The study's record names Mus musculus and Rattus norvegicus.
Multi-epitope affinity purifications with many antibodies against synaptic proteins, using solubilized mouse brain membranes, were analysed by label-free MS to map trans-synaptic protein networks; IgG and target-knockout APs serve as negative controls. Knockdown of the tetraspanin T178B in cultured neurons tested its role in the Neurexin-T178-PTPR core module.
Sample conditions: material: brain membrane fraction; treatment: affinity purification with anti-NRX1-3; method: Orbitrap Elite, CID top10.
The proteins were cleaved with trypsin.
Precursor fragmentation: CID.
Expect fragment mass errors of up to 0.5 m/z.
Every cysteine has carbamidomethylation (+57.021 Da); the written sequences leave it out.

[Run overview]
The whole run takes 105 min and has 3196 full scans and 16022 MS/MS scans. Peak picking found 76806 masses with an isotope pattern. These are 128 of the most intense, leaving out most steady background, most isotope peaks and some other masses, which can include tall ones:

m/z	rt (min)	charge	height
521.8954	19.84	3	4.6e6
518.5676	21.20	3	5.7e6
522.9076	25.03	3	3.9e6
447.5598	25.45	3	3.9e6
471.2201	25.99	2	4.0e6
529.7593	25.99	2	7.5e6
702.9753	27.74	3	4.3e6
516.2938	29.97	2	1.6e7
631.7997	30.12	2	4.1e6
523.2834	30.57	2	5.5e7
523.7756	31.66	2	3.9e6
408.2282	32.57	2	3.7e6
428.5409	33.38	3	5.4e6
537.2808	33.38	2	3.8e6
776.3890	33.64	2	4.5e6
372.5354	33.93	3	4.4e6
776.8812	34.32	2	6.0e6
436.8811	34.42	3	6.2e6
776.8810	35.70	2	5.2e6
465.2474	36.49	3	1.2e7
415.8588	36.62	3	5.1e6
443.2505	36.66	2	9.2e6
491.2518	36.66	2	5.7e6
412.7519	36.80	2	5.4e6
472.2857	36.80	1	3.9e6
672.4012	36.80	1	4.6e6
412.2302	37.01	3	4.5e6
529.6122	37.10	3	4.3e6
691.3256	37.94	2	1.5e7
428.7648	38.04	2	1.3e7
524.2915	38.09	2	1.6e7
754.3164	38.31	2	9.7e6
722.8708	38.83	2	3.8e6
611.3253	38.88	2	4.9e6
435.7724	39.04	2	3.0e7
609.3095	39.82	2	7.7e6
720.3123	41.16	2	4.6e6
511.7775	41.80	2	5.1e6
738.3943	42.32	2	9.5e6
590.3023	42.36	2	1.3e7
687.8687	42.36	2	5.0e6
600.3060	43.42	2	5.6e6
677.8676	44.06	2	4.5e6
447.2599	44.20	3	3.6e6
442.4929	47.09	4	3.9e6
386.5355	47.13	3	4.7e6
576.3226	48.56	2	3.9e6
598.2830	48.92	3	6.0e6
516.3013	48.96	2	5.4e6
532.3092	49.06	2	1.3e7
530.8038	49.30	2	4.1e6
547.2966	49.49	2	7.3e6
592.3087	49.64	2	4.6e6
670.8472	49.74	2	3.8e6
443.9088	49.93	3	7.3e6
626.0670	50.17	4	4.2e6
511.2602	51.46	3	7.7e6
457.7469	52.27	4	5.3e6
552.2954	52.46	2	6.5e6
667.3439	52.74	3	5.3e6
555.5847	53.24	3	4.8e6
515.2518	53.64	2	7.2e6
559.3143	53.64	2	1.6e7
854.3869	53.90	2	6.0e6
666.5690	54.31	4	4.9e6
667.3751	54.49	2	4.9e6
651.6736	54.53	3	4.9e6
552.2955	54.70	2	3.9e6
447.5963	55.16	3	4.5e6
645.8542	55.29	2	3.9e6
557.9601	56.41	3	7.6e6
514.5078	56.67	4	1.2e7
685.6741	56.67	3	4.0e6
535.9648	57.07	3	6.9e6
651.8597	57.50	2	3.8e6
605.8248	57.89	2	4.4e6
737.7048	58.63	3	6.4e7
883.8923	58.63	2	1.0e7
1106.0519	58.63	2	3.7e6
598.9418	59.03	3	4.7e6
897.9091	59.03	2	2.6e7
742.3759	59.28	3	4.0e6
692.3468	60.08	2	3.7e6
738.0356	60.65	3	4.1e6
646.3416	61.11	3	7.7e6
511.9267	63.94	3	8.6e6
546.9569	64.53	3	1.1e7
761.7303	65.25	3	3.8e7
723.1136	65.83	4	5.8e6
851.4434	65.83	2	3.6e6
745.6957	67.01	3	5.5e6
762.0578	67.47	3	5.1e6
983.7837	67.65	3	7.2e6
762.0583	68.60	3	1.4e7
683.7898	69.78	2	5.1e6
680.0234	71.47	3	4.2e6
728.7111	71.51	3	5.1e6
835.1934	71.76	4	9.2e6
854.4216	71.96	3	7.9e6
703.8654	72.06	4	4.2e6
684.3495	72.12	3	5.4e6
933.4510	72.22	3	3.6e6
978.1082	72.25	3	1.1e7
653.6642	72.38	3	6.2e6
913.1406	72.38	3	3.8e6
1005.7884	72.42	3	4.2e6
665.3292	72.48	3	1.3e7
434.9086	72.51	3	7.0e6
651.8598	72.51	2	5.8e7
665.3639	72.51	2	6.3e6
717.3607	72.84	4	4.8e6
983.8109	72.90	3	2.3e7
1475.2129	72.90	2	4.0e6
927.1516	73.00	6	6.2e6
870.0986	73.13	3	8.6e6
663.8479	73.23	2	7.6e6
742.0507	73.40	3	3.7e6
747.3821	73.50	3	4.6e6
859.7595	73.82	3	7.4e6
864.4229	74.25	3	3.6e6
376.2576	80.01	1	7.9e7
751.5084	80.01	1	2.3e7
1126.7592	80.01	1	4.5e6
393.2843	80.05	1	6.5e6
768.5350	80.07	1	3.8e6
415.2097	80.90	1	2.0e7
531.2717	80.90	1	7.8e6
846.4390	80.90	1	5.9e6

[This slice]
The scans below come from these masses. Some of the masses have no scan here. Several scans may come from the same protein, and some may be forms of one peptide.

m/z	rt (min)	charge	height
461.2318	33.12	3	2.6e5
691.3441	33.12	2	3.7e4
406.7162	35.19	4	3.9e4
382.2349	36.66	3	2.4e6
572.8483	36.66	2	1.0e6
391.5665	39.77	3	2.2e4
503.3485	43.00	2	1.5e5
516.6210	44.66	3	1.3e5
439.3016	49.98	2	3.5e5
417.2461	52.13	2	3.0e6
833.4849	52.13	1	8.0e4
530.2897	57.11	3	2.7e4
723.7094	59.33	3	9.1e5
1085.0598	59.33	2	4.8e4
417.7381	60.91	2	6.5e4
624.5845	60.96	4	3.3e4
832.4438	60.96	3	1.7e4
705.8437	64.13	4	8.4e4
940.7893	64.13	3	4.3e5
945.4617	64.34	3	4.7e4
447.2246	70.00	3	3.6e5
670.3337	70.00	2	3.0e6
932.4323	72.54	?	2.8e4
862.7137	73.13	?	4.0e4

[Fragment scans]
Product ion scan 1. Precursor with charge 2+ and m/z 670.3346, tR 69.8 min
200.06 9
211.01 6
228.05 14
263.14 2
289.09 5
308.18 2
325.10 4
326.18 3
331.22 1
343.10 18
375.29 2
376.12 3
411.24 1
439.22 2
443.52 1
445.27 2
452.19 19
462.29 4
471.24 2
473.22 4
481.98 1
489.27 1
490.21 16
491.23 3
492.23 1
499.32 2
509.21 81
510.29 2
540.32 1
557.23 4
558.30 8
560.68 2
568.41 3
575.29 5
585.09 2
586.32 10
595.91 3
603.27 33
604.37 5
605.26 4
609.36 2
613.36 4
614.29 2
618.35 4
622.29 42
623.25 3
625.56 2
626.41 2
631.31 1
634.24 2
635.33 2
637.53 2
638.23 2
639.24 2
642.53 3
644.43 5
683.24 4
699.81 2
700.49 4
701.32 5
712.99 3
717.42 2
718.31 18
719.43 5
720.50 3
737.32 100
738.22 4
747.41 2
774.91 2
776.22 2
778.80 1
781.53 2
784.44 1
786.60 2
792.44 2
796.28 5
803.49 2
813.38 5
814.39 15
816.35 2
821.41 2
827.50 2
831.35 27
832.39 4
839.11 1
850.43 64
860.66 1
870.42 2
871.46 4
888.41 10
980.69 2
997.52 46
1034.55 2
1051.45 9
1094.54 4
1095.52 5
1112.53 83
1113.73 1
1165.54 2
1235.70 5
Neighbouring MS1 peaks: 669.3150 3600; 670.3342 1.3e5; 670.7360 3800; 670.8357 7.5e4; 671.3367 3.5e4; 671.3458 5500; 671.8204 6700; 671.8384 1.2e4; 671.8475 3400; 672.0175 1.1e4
Fragment ions: {"y2": 289.09, "y3": 452.19, "y4": 509.21, "y5": 622.29, "y6": 737.32, "y7": 850.43, "y8": 997.52, "y9": 1112.53, "y10^2": 613.36, "b2": 228.05, "b3": 343.10, "b4": 490.21, "b5": 603.27, "b6": 718.31, "b7": 831.35, "b8": 888.41, "b9": 1051.45, "y9-H2O": 1094.54, "y9-NH3": 1095.52, "b2-NH3": 211.01, "b3-H2O": 325.10, "b4-NH3": 473.22, "b5-NH3": 586.32, "b6-NH3": 701.32, "b7-H2O": 813.38, "b7-NH3": 814.39, "b8-NH3": 871.46, "a2": 200.06, "a4": 462.29, "a5": 575.29, "y4 isotope": 510.29, "b5 isotope": 604.37, "y5 isotope": 623.25, "b6 isotope": 719.43, "y6 isotope": 738.22}
Peptide call: NLDFLDLGYNR (confidence 99%)
From: Leucine-rich repeat transmembrane neuronal protein 4 (Lrrtm4, Q80XG9)

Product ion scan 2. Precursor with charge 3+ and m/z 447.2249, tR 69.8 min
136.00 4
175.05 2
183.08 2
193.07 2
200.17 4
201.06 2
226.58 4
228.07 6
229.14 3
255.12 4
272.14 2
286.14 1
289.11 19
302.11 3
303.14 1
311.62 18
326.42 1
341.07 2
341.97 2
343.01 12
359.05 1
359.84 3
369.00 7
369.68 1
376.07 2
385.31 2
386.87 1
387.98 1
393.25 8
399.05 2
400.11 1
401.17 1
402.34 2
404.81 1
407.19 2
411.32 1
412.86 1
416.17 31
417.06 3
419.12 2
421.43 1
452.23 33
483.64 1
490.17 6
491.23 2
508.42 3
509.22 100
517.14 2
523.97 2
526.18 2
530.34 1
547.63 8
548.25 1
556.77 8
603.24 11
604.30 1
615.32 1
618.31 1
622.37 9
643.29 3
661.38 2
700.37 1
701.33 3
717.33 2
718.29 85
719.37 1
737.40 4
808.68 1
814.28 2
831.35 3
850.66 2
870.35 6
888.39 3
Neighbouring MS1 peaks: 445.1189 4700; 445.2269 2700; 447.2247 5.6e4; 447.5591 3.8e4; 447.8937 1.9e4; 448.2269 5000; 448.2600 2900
The same neutral mass as scan 1, in a different charge state and at about the same time. Shared peaks include scan 1's b6, b7, b8, y2, y3, y4, y5 and y6.
Fragment ions: {"y2": 289.11, "y3": 452.23, "y3^2": 226.58, "y4": 509.22, "y4^2": 255.12, "y5": 622.37, "y5^2": 311.62, "y6": 737.40, "y6^2": 369.00, "y9^2": 556.77, "b2": 228.07, "b3": 343.01, "b4": 490.17, "b5": 603.24, "b5^2": 302.11, "b6": 718.29, "b6^2": 359.84, "b7": 831.35, "b7^2": 416.17, "b8": 888.39, "y9-H2O^2": 547.63, "b6-NH3": 701.33, "b8-H2O": 870.35, "a2": 200.17, "Imm-Y": 136.00, "b5 isotope": 604.30, "b6 isotope": 719.37}
Peptide call: NLDFLDLGYNR (confidence 99%)
From: Leucine-rich repeat transmembrane neuronal protein 4 (Lrrtm4, Q80XG9)

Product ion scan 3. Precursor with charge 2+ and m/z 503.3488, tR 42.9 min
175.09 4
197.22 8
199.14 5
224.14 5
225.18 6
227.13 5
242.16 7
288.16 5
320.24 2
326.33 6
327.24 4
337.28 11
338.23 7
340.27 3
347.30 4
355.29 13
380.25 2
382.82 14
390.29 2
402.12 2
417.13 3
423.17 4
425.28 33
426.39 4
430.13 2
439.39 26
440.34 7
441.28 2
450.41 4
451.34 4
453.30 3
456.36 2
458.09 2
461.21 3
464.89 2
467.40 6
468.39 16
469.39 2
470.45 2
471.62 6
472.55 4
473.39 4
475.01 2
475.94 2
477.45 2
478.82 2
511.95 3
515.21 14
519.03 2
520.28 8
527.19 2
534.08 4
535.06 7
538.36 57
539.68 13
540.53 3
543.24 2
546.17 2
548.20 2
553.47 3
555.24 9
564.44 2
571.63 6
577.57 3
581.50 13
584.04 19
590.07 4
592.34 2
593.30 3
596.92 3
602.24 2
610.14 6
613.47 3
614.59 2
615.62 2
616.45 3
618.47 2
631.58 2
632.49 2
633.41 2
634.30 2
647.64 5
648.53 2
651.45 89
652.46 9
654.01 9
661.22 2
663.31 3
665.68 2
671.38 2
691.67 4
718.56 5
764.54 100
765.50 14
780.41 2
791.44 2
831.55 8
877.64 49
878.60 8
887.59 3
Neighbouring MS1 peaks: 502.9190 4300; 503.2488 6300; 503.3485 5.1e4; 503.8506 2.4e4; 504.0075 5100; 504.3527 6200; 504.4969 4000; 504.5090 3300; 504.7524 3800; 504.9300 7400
Fragment ions: {"y1": 175.09, "y2": 288.16, "y3": 425.28, "y4": 538.36, "y5": 651.45, "y6": 764.54, "y6^2": 382.82, "y7": 877.64, "y7^2": 439.39, "b2": 242.16, "b3": 355.29, "b4": 468.39, "b5": 581.50, "b6": 718.56, "b7": 831.55, "b2-H2O": 224.14, "b2-NH3": 225.18, "b3-H2O": 337.28, "b4-H2O": 450.41, "b5-NH3": 564.44, "y3 isotope": 426.39, "b4 isotope": 469.39, "y5 isotope": 652.46, "y6 isotope": 765.50, "y7 isotope": 878.60}
Peptide call: KLIILHLR (confidence 99%)
From: Leucine-rich repeat transmembrane neuronal protein 4 (Lrrtm4, Q80XG9)

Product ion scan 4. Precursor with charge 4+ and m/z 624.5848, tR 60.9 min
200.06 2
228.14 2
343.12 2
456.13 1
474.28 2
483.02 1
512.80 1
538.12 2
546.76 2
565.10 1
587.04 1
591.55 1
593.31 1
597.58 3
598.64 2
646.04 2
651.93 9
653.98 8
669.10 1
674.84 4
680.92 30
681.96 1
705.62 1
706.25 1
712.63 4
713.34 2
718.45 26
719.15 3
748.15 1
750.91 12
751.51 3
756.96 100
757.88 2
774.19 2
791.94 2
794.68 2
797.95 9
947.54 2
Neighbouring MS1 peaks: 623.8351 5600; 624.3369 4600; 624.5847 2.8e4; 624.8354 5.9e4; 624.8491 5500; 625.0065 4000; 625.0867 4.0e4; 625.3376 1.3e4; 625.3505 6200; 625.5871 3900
Fragment ions: {"y9^2": 546.76, "y11^2": 653.98, "y15^3": 597.58, "y16^3": 651.93, "y17^3": 680.92, "y19^3": 756.96, "y20^3": 794.68, "b2": 228.14, "y19-H2O^3": 750.91, "a2": 200.06}
Peptide call: NLDLSYNKLQTLQSEQFKGLR (confidence 99%)
From: Leucine-rich repeat transmembrane neuronal protein 4 (Lrrtm4, Q80XG9)

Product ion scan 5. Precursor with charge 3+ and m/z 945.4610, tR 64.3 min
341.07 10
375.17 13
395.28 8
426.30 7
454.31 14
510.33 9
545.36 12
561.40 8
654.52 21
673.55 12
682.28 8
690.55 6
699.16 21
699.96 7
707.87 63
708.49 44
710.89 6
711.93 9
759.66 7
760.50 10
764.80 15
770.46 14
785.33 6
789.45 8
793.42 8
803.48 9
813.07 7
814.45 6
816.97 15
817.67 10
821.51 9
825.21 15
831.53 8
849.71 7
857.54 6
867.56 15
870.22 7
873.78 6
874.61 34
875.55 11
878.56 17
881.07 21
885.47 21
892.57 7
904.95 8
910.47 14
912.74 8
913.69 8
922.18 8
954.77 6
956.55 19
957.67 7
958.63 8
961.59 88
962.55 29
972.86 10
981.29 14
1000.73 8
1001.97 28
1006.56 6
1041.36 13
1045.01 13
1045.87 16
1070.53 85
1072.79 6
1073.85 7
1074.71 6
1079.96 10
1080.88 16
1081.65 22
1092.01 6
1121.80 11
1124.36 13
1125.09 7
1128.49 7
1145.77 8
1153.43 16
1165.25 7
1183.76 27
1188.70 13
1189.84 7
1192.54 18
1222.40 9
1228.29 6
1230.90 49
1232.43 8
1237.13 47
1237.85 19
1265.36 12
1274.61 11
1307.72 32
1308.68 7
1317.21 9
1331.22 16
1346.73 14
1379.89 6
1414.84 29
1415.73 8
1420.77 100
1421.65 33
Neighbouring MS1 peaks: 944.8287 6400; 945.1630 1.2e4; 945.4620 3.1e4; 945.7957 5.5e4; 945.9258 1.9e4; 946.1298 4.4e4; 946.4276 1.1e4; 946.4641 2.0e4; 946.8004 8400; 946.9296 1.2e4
Fragment ions: {"y5": 545.36, "y6": 673.55, "y7": 760.50, "y8": 817.67, "y9": 874.61, "y10": 961.59, "y12": 1188.70, "y14": 1414.84, "y14^2": 707.87, "y15^2": 764.80, "b9^2": 561.40, "b10": 1192.54, "b11": 1307.72, "b11^2": 654.52, "b12": 1420.77, "b12^2": 710.89, "b13^2": 759.66, "b15^2": 881.07, "b17^2": 981.29, "b20^2": 1081.65, "b21^2": 1145.77, "b23^2": 1230.90, "y14-H2O^2": 699.16, "y16-H2O^2": 813.07, "y18-H2O^2": 922.18, "b7-H2O": 885.47, "b8-H2O": 956.55, "b18-H2O^2": 1000.73, "b22-H2O^2": 1165.25, "b24-H2O^2": 1265.36, "y9 isotope": 875.55, "y10 isotope": 962.55, "y12 isotope": 1189.84, "b11 isotope": 1308.68, "y14 isotope": 1415.73, "b12 isotope": 1421.65}
Peptide call: IVYCE[Methyl]SHAFADIPENISGGSQGLSLR (confidence 80%) / something else (confidence 20%)
From: Leucine-rich repeat transmembrane neuronal protein 4 (Lrrtm4, Q80XG9), if the peptide is right

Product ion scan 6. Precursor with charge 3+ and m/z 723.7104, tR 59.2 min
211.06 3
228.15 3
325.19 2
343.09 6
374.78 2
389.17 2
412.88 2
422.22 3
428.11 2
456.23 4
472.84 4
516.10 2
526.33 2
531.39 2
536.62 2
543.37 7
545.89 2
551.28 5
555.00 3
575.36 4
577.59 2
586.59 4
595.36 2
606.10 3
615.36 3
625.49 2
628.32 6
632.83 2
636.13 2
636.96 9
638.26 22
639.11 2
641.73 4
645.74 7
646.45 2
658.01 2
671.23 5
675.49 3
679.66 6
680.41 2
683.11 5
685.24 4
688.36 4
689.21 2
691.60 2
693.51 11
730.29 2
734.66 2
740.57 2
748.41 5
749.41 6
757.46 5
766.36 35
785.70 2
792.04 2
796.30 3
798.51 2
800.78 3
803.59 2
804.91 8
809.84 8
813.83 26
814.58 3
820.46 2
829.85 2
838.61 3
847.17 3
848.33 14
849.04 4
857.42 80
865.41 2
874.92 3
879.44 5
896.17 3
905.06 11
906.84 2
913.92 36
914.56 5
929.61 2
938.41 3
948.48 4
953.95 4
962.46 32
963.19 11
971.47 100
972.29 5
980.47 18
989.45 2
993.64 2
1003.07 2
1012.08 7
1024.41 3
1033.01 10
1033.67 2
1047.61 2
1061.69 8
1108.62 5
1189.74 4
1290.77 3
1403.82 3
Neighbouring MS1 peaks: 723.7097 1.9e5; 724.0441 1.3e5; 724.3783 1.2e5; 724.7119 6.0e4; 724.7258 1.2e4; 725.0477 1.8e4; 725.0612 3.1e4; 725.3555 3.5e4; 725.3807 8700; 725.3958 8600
Fragment ions: {"y3": 422.22, "y4": 551.28, "y5": 638.26, "y6": 766.36, "y7": 879.44, "y8": 980.47, "y9": 1108.62, "y9^2": 555.00, "y11^2": 675.49, "y13^2": 813.83, "y14^2": 857.42, "y15^2": 913.92, "y16^2": 971.47, "b2": 228.15, "b3": 343.09, "b4": 456.23, "b7": 820.46, "b8": 948.48, "b9": 1061.69, "b9^2": 531.39, "b10": 1189.74, "b10^2": 595.36, "b11": 1290.77, "b12": 1403.82, "b14^2": 809.84, "b17^2": 1012.08, "y6-H2O": 748.41, "y13-H2O^2": 804.91, "y14-H2O^2": 848.33, "y15-H2O^2": 905.06, "y16-NH3^2": 963.19, "b2-NH3": 211.06, "b3-H2O": 325.19, "b6-H2O": 688.36, "b11-H2O^2": 636.96, "b12-H2O^2": 693.51, "y8-H2O or y16-H2O^2": 962.46, "y5 isotope": 639.11}
Peptide call: NLDLSYNKLQTLQSEQFK (confidence 99%)
From: Leucine-rich repeat transmembrane neuronal protein 4 (Lrrtm4, Q80XG9)

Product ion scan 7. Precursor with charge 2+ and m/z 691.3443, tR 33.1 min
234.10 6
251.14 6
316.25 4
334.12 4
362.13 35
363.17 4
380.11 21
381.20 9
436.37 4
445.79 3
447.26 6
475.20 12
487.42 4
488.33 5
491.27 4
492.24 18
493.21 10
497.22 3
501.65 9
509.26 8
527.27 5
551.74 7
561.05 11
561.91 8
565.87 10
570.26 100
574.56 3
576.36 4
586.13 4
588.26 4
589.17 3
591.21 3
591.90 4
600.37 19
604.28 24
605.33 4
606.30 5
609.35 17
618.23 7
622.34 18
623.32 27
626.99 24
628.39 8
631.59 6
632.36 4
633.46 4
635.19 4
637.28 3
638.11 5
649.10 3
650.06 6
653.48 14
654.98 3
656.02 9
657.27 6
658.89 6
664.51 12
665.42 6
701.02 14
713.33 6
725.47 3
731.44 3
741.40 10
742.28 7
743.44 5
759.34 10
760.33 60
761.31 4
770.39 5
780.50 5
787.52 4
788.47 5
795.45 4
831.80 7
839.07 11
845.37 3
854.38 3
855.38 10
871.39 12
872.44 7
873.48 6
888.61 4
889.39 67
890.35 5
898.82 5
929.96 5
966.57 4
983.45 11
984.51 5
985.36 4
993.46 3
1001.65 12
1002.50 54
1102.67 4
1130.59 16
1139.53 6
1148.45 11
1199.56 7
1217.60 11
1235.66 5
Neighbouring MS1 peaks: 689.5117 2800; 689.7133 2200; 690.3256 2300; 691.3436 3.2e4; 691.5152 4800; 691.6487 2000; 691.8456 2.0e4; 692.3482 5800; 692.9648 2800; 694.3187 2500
Fragment ions: {"y2": 234.10, "y3": 381.20, "y4": 509.26, "y5": 623.32, "y6": 760.33, "y7": 889.39, "y8": 1002.50, "y9": 1139.53, "y9^2": 570.26, "y10^2": 626.99, "b3": 380.11, "b5": 622.34, "b6": 759.34, "b9": 1148.45, "y4-H2O": 491.27, "y4-NH3": 492.24, "y5-NH3": 606.30, "y7-H2O": 871.39, "b3-H2O": 362.13, "b4-H2O": 475.20, "b5-H2O": 604.28, "b6-H2O": 741.40, "b7-H2O": 855.38, "b8-H2O": 983.45, "b9-H2O": 1130.59, "b10-H2O": 1217.60, "a7": 845.37, "y8^2 or b8^2": 501.65, "y6 isotope": 761.31, "y7 isotope": 890.35}
Peptide call: ELHLEHNQFSK (confidence 99%)
From: Leucine-rich repeat transmembrane neuronal protein 4 (Lrrtm4, Q80XG9) (or a close relative)

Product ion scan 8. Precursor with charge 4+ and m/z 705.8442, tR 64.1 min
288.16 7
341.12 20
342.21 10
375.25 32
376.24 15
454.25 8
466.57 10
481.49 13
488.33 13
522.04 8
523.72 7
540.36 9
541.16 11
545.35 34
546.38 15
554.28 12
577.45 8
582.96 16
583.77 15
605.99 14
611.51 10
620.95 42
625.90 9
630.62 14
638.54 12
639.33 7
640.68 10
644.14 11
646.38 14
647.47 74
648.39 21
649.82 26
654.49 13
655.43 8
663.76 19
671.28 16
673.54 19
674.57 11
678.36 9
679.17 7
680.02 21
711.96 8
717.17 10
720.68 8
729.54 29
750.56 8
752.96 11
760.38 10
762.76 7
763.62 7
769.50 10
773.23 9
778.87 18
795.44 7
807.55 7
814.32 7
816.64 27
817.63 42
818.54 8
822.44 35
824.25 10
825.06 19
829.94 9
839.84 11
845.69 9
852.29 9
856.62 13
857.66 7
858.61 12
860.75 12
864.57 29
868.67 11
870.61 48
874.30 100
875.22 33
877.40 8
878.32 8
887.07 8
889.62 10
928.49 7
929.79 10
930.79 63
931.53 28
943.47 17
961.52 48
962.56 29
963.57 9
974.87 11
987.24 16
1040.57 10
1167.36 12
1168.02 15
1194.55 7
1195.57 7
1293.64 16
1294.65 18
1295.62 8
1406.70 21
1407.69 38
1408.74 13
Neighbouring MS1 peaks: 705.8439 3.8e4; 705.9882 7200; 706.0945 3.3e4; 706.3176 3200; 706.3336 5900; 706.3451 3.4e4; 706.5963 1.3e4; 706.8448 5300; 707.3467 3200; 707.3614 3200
Fragment ions: {"y2": 288.16, "y3": 375.25, "y4": 488.33, "y5": 545.35, "y6": 673.54, "y7": 760.38, "y10": 961.52, "y10^2": 481.49, "b9^2": 554.28, "b11": 1293.64, "b11^2": 647.47, "b12": 1406.70, "b22^2": 1167.36, "y10-H2O": 943.47, "b15^2 or y9": 874.30, "b16^2 or y18^2": 930.79, "y5 isotope": 546.38, "y10 isotope": 962.56}
Peptide call: IVYCESHAFADIPENISGGSQGLSLR (confidence 99%)
From: Leucine-rich repeat transmembrane neuronal protein 4 (Lrrtm4, Q80XG9)

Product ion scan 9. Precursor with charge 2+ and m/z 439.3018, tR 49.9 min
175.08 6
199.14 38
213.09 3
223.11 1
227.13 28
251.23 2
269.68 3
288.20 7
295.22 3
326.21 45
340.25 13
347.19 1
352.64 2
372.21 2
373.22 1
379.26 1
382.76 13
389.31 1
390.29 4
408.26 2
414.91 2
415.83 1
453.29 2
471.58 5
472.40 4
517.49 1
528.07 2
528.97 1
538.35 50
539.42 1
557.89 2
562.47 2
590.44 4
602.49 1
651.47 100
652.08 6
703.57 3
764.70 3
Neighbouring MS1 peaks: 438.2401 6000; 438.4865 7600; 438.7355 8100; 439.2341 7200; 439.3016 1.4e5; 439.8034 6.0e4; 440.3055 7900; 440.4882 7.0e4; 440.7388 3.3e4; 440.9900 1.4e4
Compared with scan 3, this peptide measures about 128.09 Da lighter. Recurring here: that scan's y1, y2, y4, y5 and y6^2. Moved by the same mass: scan 3's b3 to 227.13 (b2 here), b4 to 340.25 (b3 here), b6 to 590.44 (b5 here), b7 to 703.57 (b6 here).
Fragment ions: {"y1": 175.08, "y2": 288.20, "y4": 538.35, "y4^2": 269.68, "y5": 651.47, "y5^2": 326.21, "y6^2": 382.76, "b2": 227.13, "b3": 340.25, "b5": 590.44, "b6": 703.57, "y3-NH3": 408.26, "a2": 199.14, "y4 isotope": 539.42}
Peptide call: LIILHLR (confidence 99%)
From: Leucine-rich repeat transmembrane neuronal protein 4 (Lrrtm4, Q80XG9)

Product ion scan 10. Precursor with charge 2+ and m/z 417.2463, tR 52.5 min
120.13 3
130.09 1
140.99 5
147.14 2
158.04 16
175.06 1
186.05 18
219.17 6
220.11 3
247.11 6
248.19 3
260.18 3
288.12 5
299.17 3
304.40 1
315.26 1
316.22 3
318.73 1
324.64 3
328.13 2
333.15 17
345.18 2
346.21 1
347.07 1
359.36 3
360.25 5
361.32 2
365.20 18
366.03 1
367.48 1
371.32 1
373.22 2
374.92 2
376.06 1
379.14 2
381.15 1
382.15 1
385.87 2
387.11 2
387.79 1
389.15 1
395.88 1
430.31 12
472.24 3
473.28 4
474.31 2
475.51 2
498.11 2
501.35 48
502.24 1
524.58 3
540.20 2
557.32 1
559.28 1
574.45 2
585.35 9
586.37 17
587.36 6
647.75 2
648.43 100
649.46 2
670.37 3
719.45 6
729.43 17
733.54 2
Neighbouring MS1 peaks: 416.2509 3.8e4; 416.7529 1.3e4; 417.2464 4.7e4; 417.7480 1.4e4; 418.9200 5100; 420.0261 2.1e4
Fragment ions: {"y1": 147.14, "y2": 260.18, "y4": 430.31, "y5": 501.35, "y6": 648.43, "y7": 719.45, "y7^2": 360.25, "b2": 186.05, "b3": 333.15, "b3-NH3": 316.22, "b4-NH3": 387.11, "b7-NH3": 670.37, "a2": 158.04, "Imm-F": 120.13, "y5 isotope": 502.24, "y6 isotope": 649.46}
Peptide call: NAFAGLLK (confidence 99%)
From: Leucine-rich repeat transmembrane neuronal protein 4 (Lrrtm4, Q80XG9)

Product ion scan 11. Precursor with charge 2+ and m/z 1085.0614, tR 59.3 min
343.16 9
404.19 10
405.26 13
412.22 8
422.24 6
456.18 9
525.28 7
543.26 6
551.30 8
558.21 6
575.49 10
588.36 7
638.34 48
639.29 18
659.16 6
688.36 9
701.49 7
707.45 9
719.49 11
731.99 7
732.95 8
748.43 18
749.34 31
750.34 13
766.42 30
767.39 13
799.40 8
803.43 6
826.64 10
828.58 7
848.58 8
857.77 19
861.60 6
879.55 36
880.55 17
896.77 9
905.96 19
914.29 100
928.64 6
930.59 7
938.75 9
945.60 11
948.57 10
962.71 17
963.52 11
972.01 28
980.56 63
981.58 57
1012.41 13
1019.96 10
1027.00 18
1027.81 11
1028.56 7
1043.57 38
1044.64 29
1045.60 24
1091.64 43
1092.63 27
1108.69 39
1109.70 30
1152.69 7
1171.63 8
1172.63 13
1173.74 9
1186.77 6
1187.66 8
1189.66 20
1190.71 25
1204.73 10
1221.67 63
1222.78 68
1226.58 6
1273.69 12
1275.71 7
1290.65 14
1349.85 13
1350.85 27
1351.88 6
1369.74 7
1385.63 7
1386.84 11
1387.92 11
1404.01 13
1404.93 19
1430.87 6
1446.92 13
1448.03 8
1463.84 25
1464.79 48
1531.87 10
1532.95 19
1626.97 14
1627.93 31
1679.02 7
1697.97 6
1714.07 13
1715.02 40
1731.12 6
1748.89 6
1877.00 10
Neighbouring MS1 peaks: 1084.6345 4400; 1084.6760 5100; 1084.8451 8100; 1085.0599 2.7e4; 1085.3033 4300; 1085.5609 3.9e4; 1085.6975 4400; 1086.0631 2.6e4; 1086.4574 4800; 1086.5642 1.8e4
Same neutral mass as scan 6, at another charge and at about the same time. Shared peaks include that scan's y4, y5, y6, y7, y8, y9, y14^2 and y15^2.
Fragment ions: {"y3": 422.24, "y4": 551.30, "y5": 638.34, "y6": 766.42, "y7": 879.55, "y8": 980.56, "y9": 1108.69, "y10": 1221.67, "y11": 1349.85, "y12": 1463.84, "y13": 1626.97, "y14": 1714.07, "y14^2": 857.77, "y15^2": 914.29, "b3": 343.16, "b4": 456.18, "b5": 543.26, "b8": 948.57, "b10": 1189.66, "b11": 1290.65, "b13": 1531.87, "b16^2": 938.75, "y3-H2O": 404.19, "y3-NH3": 405.26, "y6-H2O": 748.43, "y7-H2O": 861.60, "y10-NH3": 1204.73, "y14-H2O^2": 848.58, "b5-H2O": 525.28, "b6-H2O": 688.36, "b7-NH3": 803.43, "b8-H2O": 930.59, "b9-H2O": 1043.57, "b10-H2O": 1171.63, "b10-NH3": 1172.63, "b11-NH3": 1273.69, "b12-NH3": 1386.84, "y5 isotope": 639.29, "y6 isotope": 767.39, "y7 isotope": 880.55, "b9-H2O isotope": 1044.64, "y9 isotope": 1109.70, "b10-NH3 isotope": 1173.74, "b12-NH3 isotope": 1387.92}
Peptide call: NLDLSYNKLQTLQSEQFK (confidence 99%)
From: Leucine-rich repeat transmembrane neuronal protein 4 (Lrrtm4, Q80XG9)

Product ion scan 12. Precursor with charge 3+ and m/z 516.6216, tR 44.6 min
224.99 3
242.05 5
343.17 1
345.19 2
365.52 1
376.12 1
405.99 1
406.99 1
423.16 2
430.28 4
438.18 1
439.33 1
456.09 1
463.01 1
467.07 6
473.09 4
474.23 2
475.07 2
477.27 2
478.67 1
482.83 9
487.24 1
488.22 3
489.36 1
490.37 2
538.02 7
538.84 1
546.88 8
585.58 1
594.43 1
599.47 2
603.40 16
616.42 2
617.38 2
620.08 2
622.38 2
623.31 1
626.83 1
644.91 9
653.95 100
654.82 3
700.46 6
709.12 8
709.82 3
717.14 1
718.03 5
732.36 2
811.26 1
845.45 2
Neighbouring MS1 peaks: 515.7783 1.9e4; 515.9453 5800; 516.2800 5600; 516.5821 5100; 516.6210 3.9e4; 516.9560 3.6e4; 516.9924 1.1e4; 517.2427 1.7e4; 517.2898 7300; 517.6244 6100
Fragment ions: {"y4": 473.09, "y5": 620.08, "y8^2": 482.83, "y9^2": 546.88, "y10^2": 603.40, "y11^2": 653.95, "y12^2": 718.03, "b2": 242.05, "y11-H2O^2": 644.91, "b2-NH3": 224.99, "y4 isotope": 474.23}
Peptide call: LQTLQSEQFKGLR (confidence 99%)
From: Leucine-rich repeat transmembrane neuronal protein 4 (Lrrtm4, Q80XG9)

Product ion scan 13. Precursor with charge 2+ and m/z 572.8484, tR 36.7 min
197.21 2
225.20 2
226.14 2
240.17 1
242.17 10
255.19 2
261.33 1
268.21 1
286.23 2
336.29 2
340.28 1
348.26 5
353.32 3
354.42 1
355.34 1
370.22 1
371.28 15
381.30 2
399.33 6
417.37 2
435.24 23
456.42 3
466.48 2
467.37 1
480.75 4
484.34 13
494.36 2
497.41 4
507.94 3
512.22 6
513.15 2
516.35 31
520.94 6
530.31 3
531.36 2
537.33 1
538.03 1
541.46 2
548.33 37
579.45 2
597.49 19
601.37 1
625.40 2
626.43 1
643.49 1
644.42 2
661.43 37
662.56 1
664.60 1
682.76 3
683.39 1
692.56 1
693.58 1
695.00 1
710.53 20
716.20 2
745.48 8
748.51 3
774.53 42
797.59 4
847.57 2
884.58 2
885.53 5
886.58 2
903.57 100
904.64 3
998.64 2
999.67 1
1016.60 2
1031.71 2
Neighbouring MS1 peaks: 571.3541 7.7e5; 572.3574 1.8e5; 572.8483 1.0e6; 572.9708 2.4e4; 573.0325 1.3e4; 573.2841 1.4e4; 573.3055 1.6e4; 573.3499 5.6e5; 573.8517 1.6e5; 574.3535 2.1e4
Fragment ions: {"y3": 348.26, "y4": 435.24, "y5": 548.33, "y6": 661.43, "y7": 774.53, "y8": 903.57, "y9": 1031.71, "y9^2": 516.35, "b2": 242.17, "b3": 371.28, "b4": 484.34, "b5": 597.49, "b6": 710.53, "b7": 797.59, "b7^2": 399.33, "b9": 998.64, "y5-H2O": 530.31, "y8-H2O": 885.53, "b3-H2O": 353.32, "a4": 456.42, "y6 isotope": 662.56, "y8 isotope": 904.64, "b9 isotope": 999.67}
Peptide call: LKELILSSNK (confidence 99%)
From: Leucine-rich repeat transmembrane neuronal protein 4 (Lrrtm4, Q80XG9) (or a close relative)

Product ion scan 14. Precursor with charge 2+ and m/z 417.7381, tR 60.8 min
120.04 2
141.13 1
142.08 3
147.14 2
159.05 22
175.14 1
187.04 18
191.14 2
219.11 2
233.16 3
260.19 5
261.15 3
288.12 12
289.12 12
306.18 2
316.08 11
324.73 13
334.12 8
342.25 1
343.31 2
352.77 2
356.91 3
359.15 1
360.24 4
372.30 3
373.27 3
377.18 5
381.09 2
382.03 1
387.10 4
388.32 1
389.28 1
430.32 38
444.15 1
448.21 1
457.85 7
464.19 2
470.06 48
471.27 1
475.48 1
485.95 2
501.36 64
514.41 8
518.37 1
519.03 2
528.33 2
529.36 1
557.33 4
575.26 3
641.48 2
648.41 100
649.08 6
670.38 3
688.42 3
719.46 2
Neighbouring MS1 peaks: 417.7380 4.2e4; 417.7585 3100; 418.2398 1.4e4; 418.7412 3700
Compared with scan 10, the neutral mass is about 0.98 Da heavier. Recurring here: that scan's y1, y2, y4, y5, y6, y7 and y7^2.
Fragment ions: {"y1": 147.14, "y2": 260.19, "y3": 373.27, "y4": 430.32, "y5": 501.36, "y6": 648.41, "y6^2": 324.73, "y7": 719.46, "y7^2": 360.24, "b2": 187.04, "b3": 334.12, "b6": 575.26, "b7": 688.42, "b3-H2O": 316.08, "b4-H2O": 387.10, "b6-H2O": 557.33, "b7-H2O": 670.38, "a2": 159.05, "a4": 377.18}
Peptide call: N[Deamidated]AFAGLLK (confidence 99%)
From: Leucine-rich repeat transmembrane neuronal protein 4 (Lrrtm4, Q80XG9)

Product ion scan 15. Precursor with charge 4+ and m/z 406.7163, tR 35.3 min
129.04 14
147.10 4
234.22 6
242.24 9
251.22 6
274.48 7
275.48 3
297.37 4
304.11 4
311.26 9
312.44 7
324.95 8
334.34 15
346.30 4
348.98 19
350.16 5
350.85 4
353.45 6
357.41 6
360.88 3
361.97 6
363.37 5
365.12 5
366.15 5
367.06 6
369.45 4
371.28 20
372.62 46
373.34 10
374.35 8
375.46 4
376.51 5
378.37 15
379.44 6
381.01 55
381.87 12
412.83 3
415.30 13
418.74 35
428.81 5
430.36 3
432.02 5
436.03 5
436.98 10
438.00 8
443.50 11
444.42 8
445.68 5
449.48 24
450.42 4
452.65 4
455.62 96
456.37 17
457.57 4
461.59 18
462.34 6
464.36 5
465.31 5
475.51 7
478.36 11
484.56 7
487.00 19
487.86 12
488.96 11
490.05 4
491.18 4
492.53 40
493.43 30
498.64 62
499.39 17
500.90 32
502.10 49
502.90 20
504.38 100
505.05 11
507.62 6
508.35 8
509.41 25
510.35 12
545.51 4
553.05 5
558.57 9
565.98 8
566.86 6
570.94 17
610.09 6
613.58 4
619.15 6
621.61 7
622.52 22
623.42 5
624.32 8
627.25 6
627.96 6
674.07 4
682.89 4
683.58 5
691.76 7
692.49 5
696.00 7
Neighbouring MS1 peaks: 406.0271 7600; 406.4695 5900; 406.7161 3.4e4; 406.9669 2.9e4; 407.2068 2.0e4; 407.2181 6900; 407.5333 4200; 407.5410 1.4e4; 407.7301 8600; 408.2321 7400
Fragment ions: {"y1": 147.10, "y2": 234.22, "y4": 509.41, "y5": 624.32, "y8^2": 502.10, "y9^2": 570.94, "y10^3": 418.74, "y12^3": 504.38, "b2": 242.24, "b3": 371.28, "b5^2": 311.26, "b8^2": 500.90, "b9^2": 558.57, "b10^2": 622.52, "y4 isotope": 510.35}
Peptide call: LKELHLEHN[Deamidated]QFSK (confidence 80%) / LKELHLEHNQ[Deamidated]FSK (confidence 15%)
The doubt is over which residue is modified.
From: Leucine-rich repeat transmembrane neuronal protein 4 (Lrrtm4, Q80XG9) (or a close relative)

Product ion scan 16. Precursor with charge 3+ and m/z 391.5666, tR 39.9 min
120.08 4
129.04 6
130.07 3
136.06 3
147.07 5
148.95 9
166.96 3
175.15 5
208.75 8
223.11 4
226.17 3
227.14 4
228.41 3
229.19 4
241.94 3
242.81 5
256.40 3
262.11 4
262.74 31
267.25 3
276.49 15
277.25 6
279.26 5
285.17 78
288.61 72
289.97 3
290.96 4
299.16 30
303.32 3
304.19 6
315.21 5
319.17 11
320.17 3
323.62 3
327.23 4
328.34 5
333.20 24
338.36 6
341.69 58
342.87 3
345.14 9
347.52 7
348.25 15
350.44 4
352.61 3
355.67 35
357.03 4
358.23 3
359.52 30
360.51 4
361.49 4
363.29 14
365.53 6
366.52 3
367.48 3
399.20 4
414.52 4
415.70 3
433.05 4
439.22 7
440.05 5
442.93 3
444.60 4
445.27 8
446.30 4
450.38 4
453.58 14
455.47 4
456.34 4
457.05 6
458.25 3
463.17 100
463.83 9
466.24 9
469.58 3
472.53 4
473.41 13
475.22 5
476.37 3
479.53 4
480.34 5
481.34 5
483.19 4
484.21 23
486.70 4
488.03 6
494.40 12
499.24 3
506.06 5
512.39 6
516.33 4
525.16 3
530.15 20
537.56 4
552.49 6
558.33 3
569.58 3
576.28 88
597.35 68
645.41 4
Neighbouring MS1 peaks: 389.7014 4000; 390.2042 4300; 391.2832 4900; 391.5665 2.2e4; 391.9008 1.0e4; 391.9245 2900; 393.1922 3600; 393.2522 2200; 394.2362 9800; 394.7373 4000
Fragment ions: {"y1": 147.07, "y3": 348.25, "y4": 463.17, "y5": 576.28, "y5^2": 288.61, "y6^2": 345.14, "y9^2": 530.15, "b4": 484.21, "b5": 597.35, "b5^2": 299.16, "b6^2": 355.67, "y4-H2O": 445.27, "y8^2 or b4-H2O": 466.24}
Peptide call: LKELILS[Formyl]SNK (confidence 45%) / LKELILSS[Formyl]NK (confidence 40%) / something else (confidence 15%)
The doubt is over which residue is modified.
From: Leucine-rich repeat transmembrane neuronal protein 4 (Lrrtm4, Q80XG9) (or a close relative)

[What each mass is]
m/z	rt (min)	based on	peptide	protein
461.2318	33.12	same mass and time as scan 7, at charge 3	ELHLEHNQFSK	Lrrtm4 (or a close relative)
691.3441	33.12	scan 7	ELHLEHNQFSK	Lrrtm4 (or a close relative)
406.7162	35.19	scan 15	LKELHLEHN[Deamidated]QFSK (site uncertain)	Lrrtm4 (or a close relative)
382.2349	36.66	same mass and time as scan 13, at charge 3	LKELILSSNK	Lrrtm4 (or a close relative)
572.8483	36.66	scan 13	LKELILSSNK	Lrrtm4 (or a close relative)
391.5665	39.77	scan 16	LKELILS[Formyl]SNK (site uncertain)	Lrrtm4 (or a close relative)
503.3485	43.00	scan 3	KLIILHLR	Lrrtm4
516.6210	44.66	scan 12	LQTLQSEQFKGLR	Lrrtm4
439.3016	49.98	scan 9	LIILHLR	Lrrtm4
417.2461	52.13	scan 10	NAFAGLLK	Lrrtm4
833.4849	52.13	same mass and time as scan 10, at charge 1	NAFAGLLK	Lrrtm4
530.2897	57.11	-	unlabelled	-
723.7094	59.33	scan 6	NLDLSYNKLQTLQSEQFK	Lrrtm4
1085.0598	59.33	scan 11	NLDLSYNKLQTLQSEQFK	Lrrtm4
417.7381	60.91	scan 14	N[Deamidated]AFAGLLK	Lrrtm4
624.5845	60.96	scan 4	NLDLSYNKLQTLQSEQFKGLR	Lrrtm4
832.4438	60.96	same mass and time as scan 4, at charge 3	NLDLSYNKLQTLQSEQFKGLR	Lrrtm4
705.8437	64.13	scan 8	IVYCESHAFADIPENISGGSQGLSLR	Lrrtm4
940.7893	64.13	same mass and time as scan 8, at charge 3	IVYCESHAFADIPENISGGSQGLSLR	Lrrtm4
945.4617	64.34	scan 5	IVYCE[Methyl]SHAFADIPENISGGSQGLSLR (uncertain)	Lrrtm4, if the peptide is right
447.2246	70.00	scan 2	NLDFLDLGYNR	Lrrtm4
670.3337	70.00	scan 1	NLDFLDLGYNR	Lrrtm4
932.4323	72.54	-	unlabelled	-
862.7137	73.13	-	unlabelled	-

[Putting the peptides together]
- Scans 1, 2, 3, 4, 6, 7, 8, 9, 10, 11, 12, 13, 14, 15 and 16: 11 peptides of Leucine-rich repeat transmembrane neuronal protein 4 (Lrrtm4, Q80XG9). These scans cover residues 44-69, 111-120, 137-165, 182-192 and 199-219 of its 590 residues. 3 of the peptides could also come from a close relative. Scan 5 may belong here too.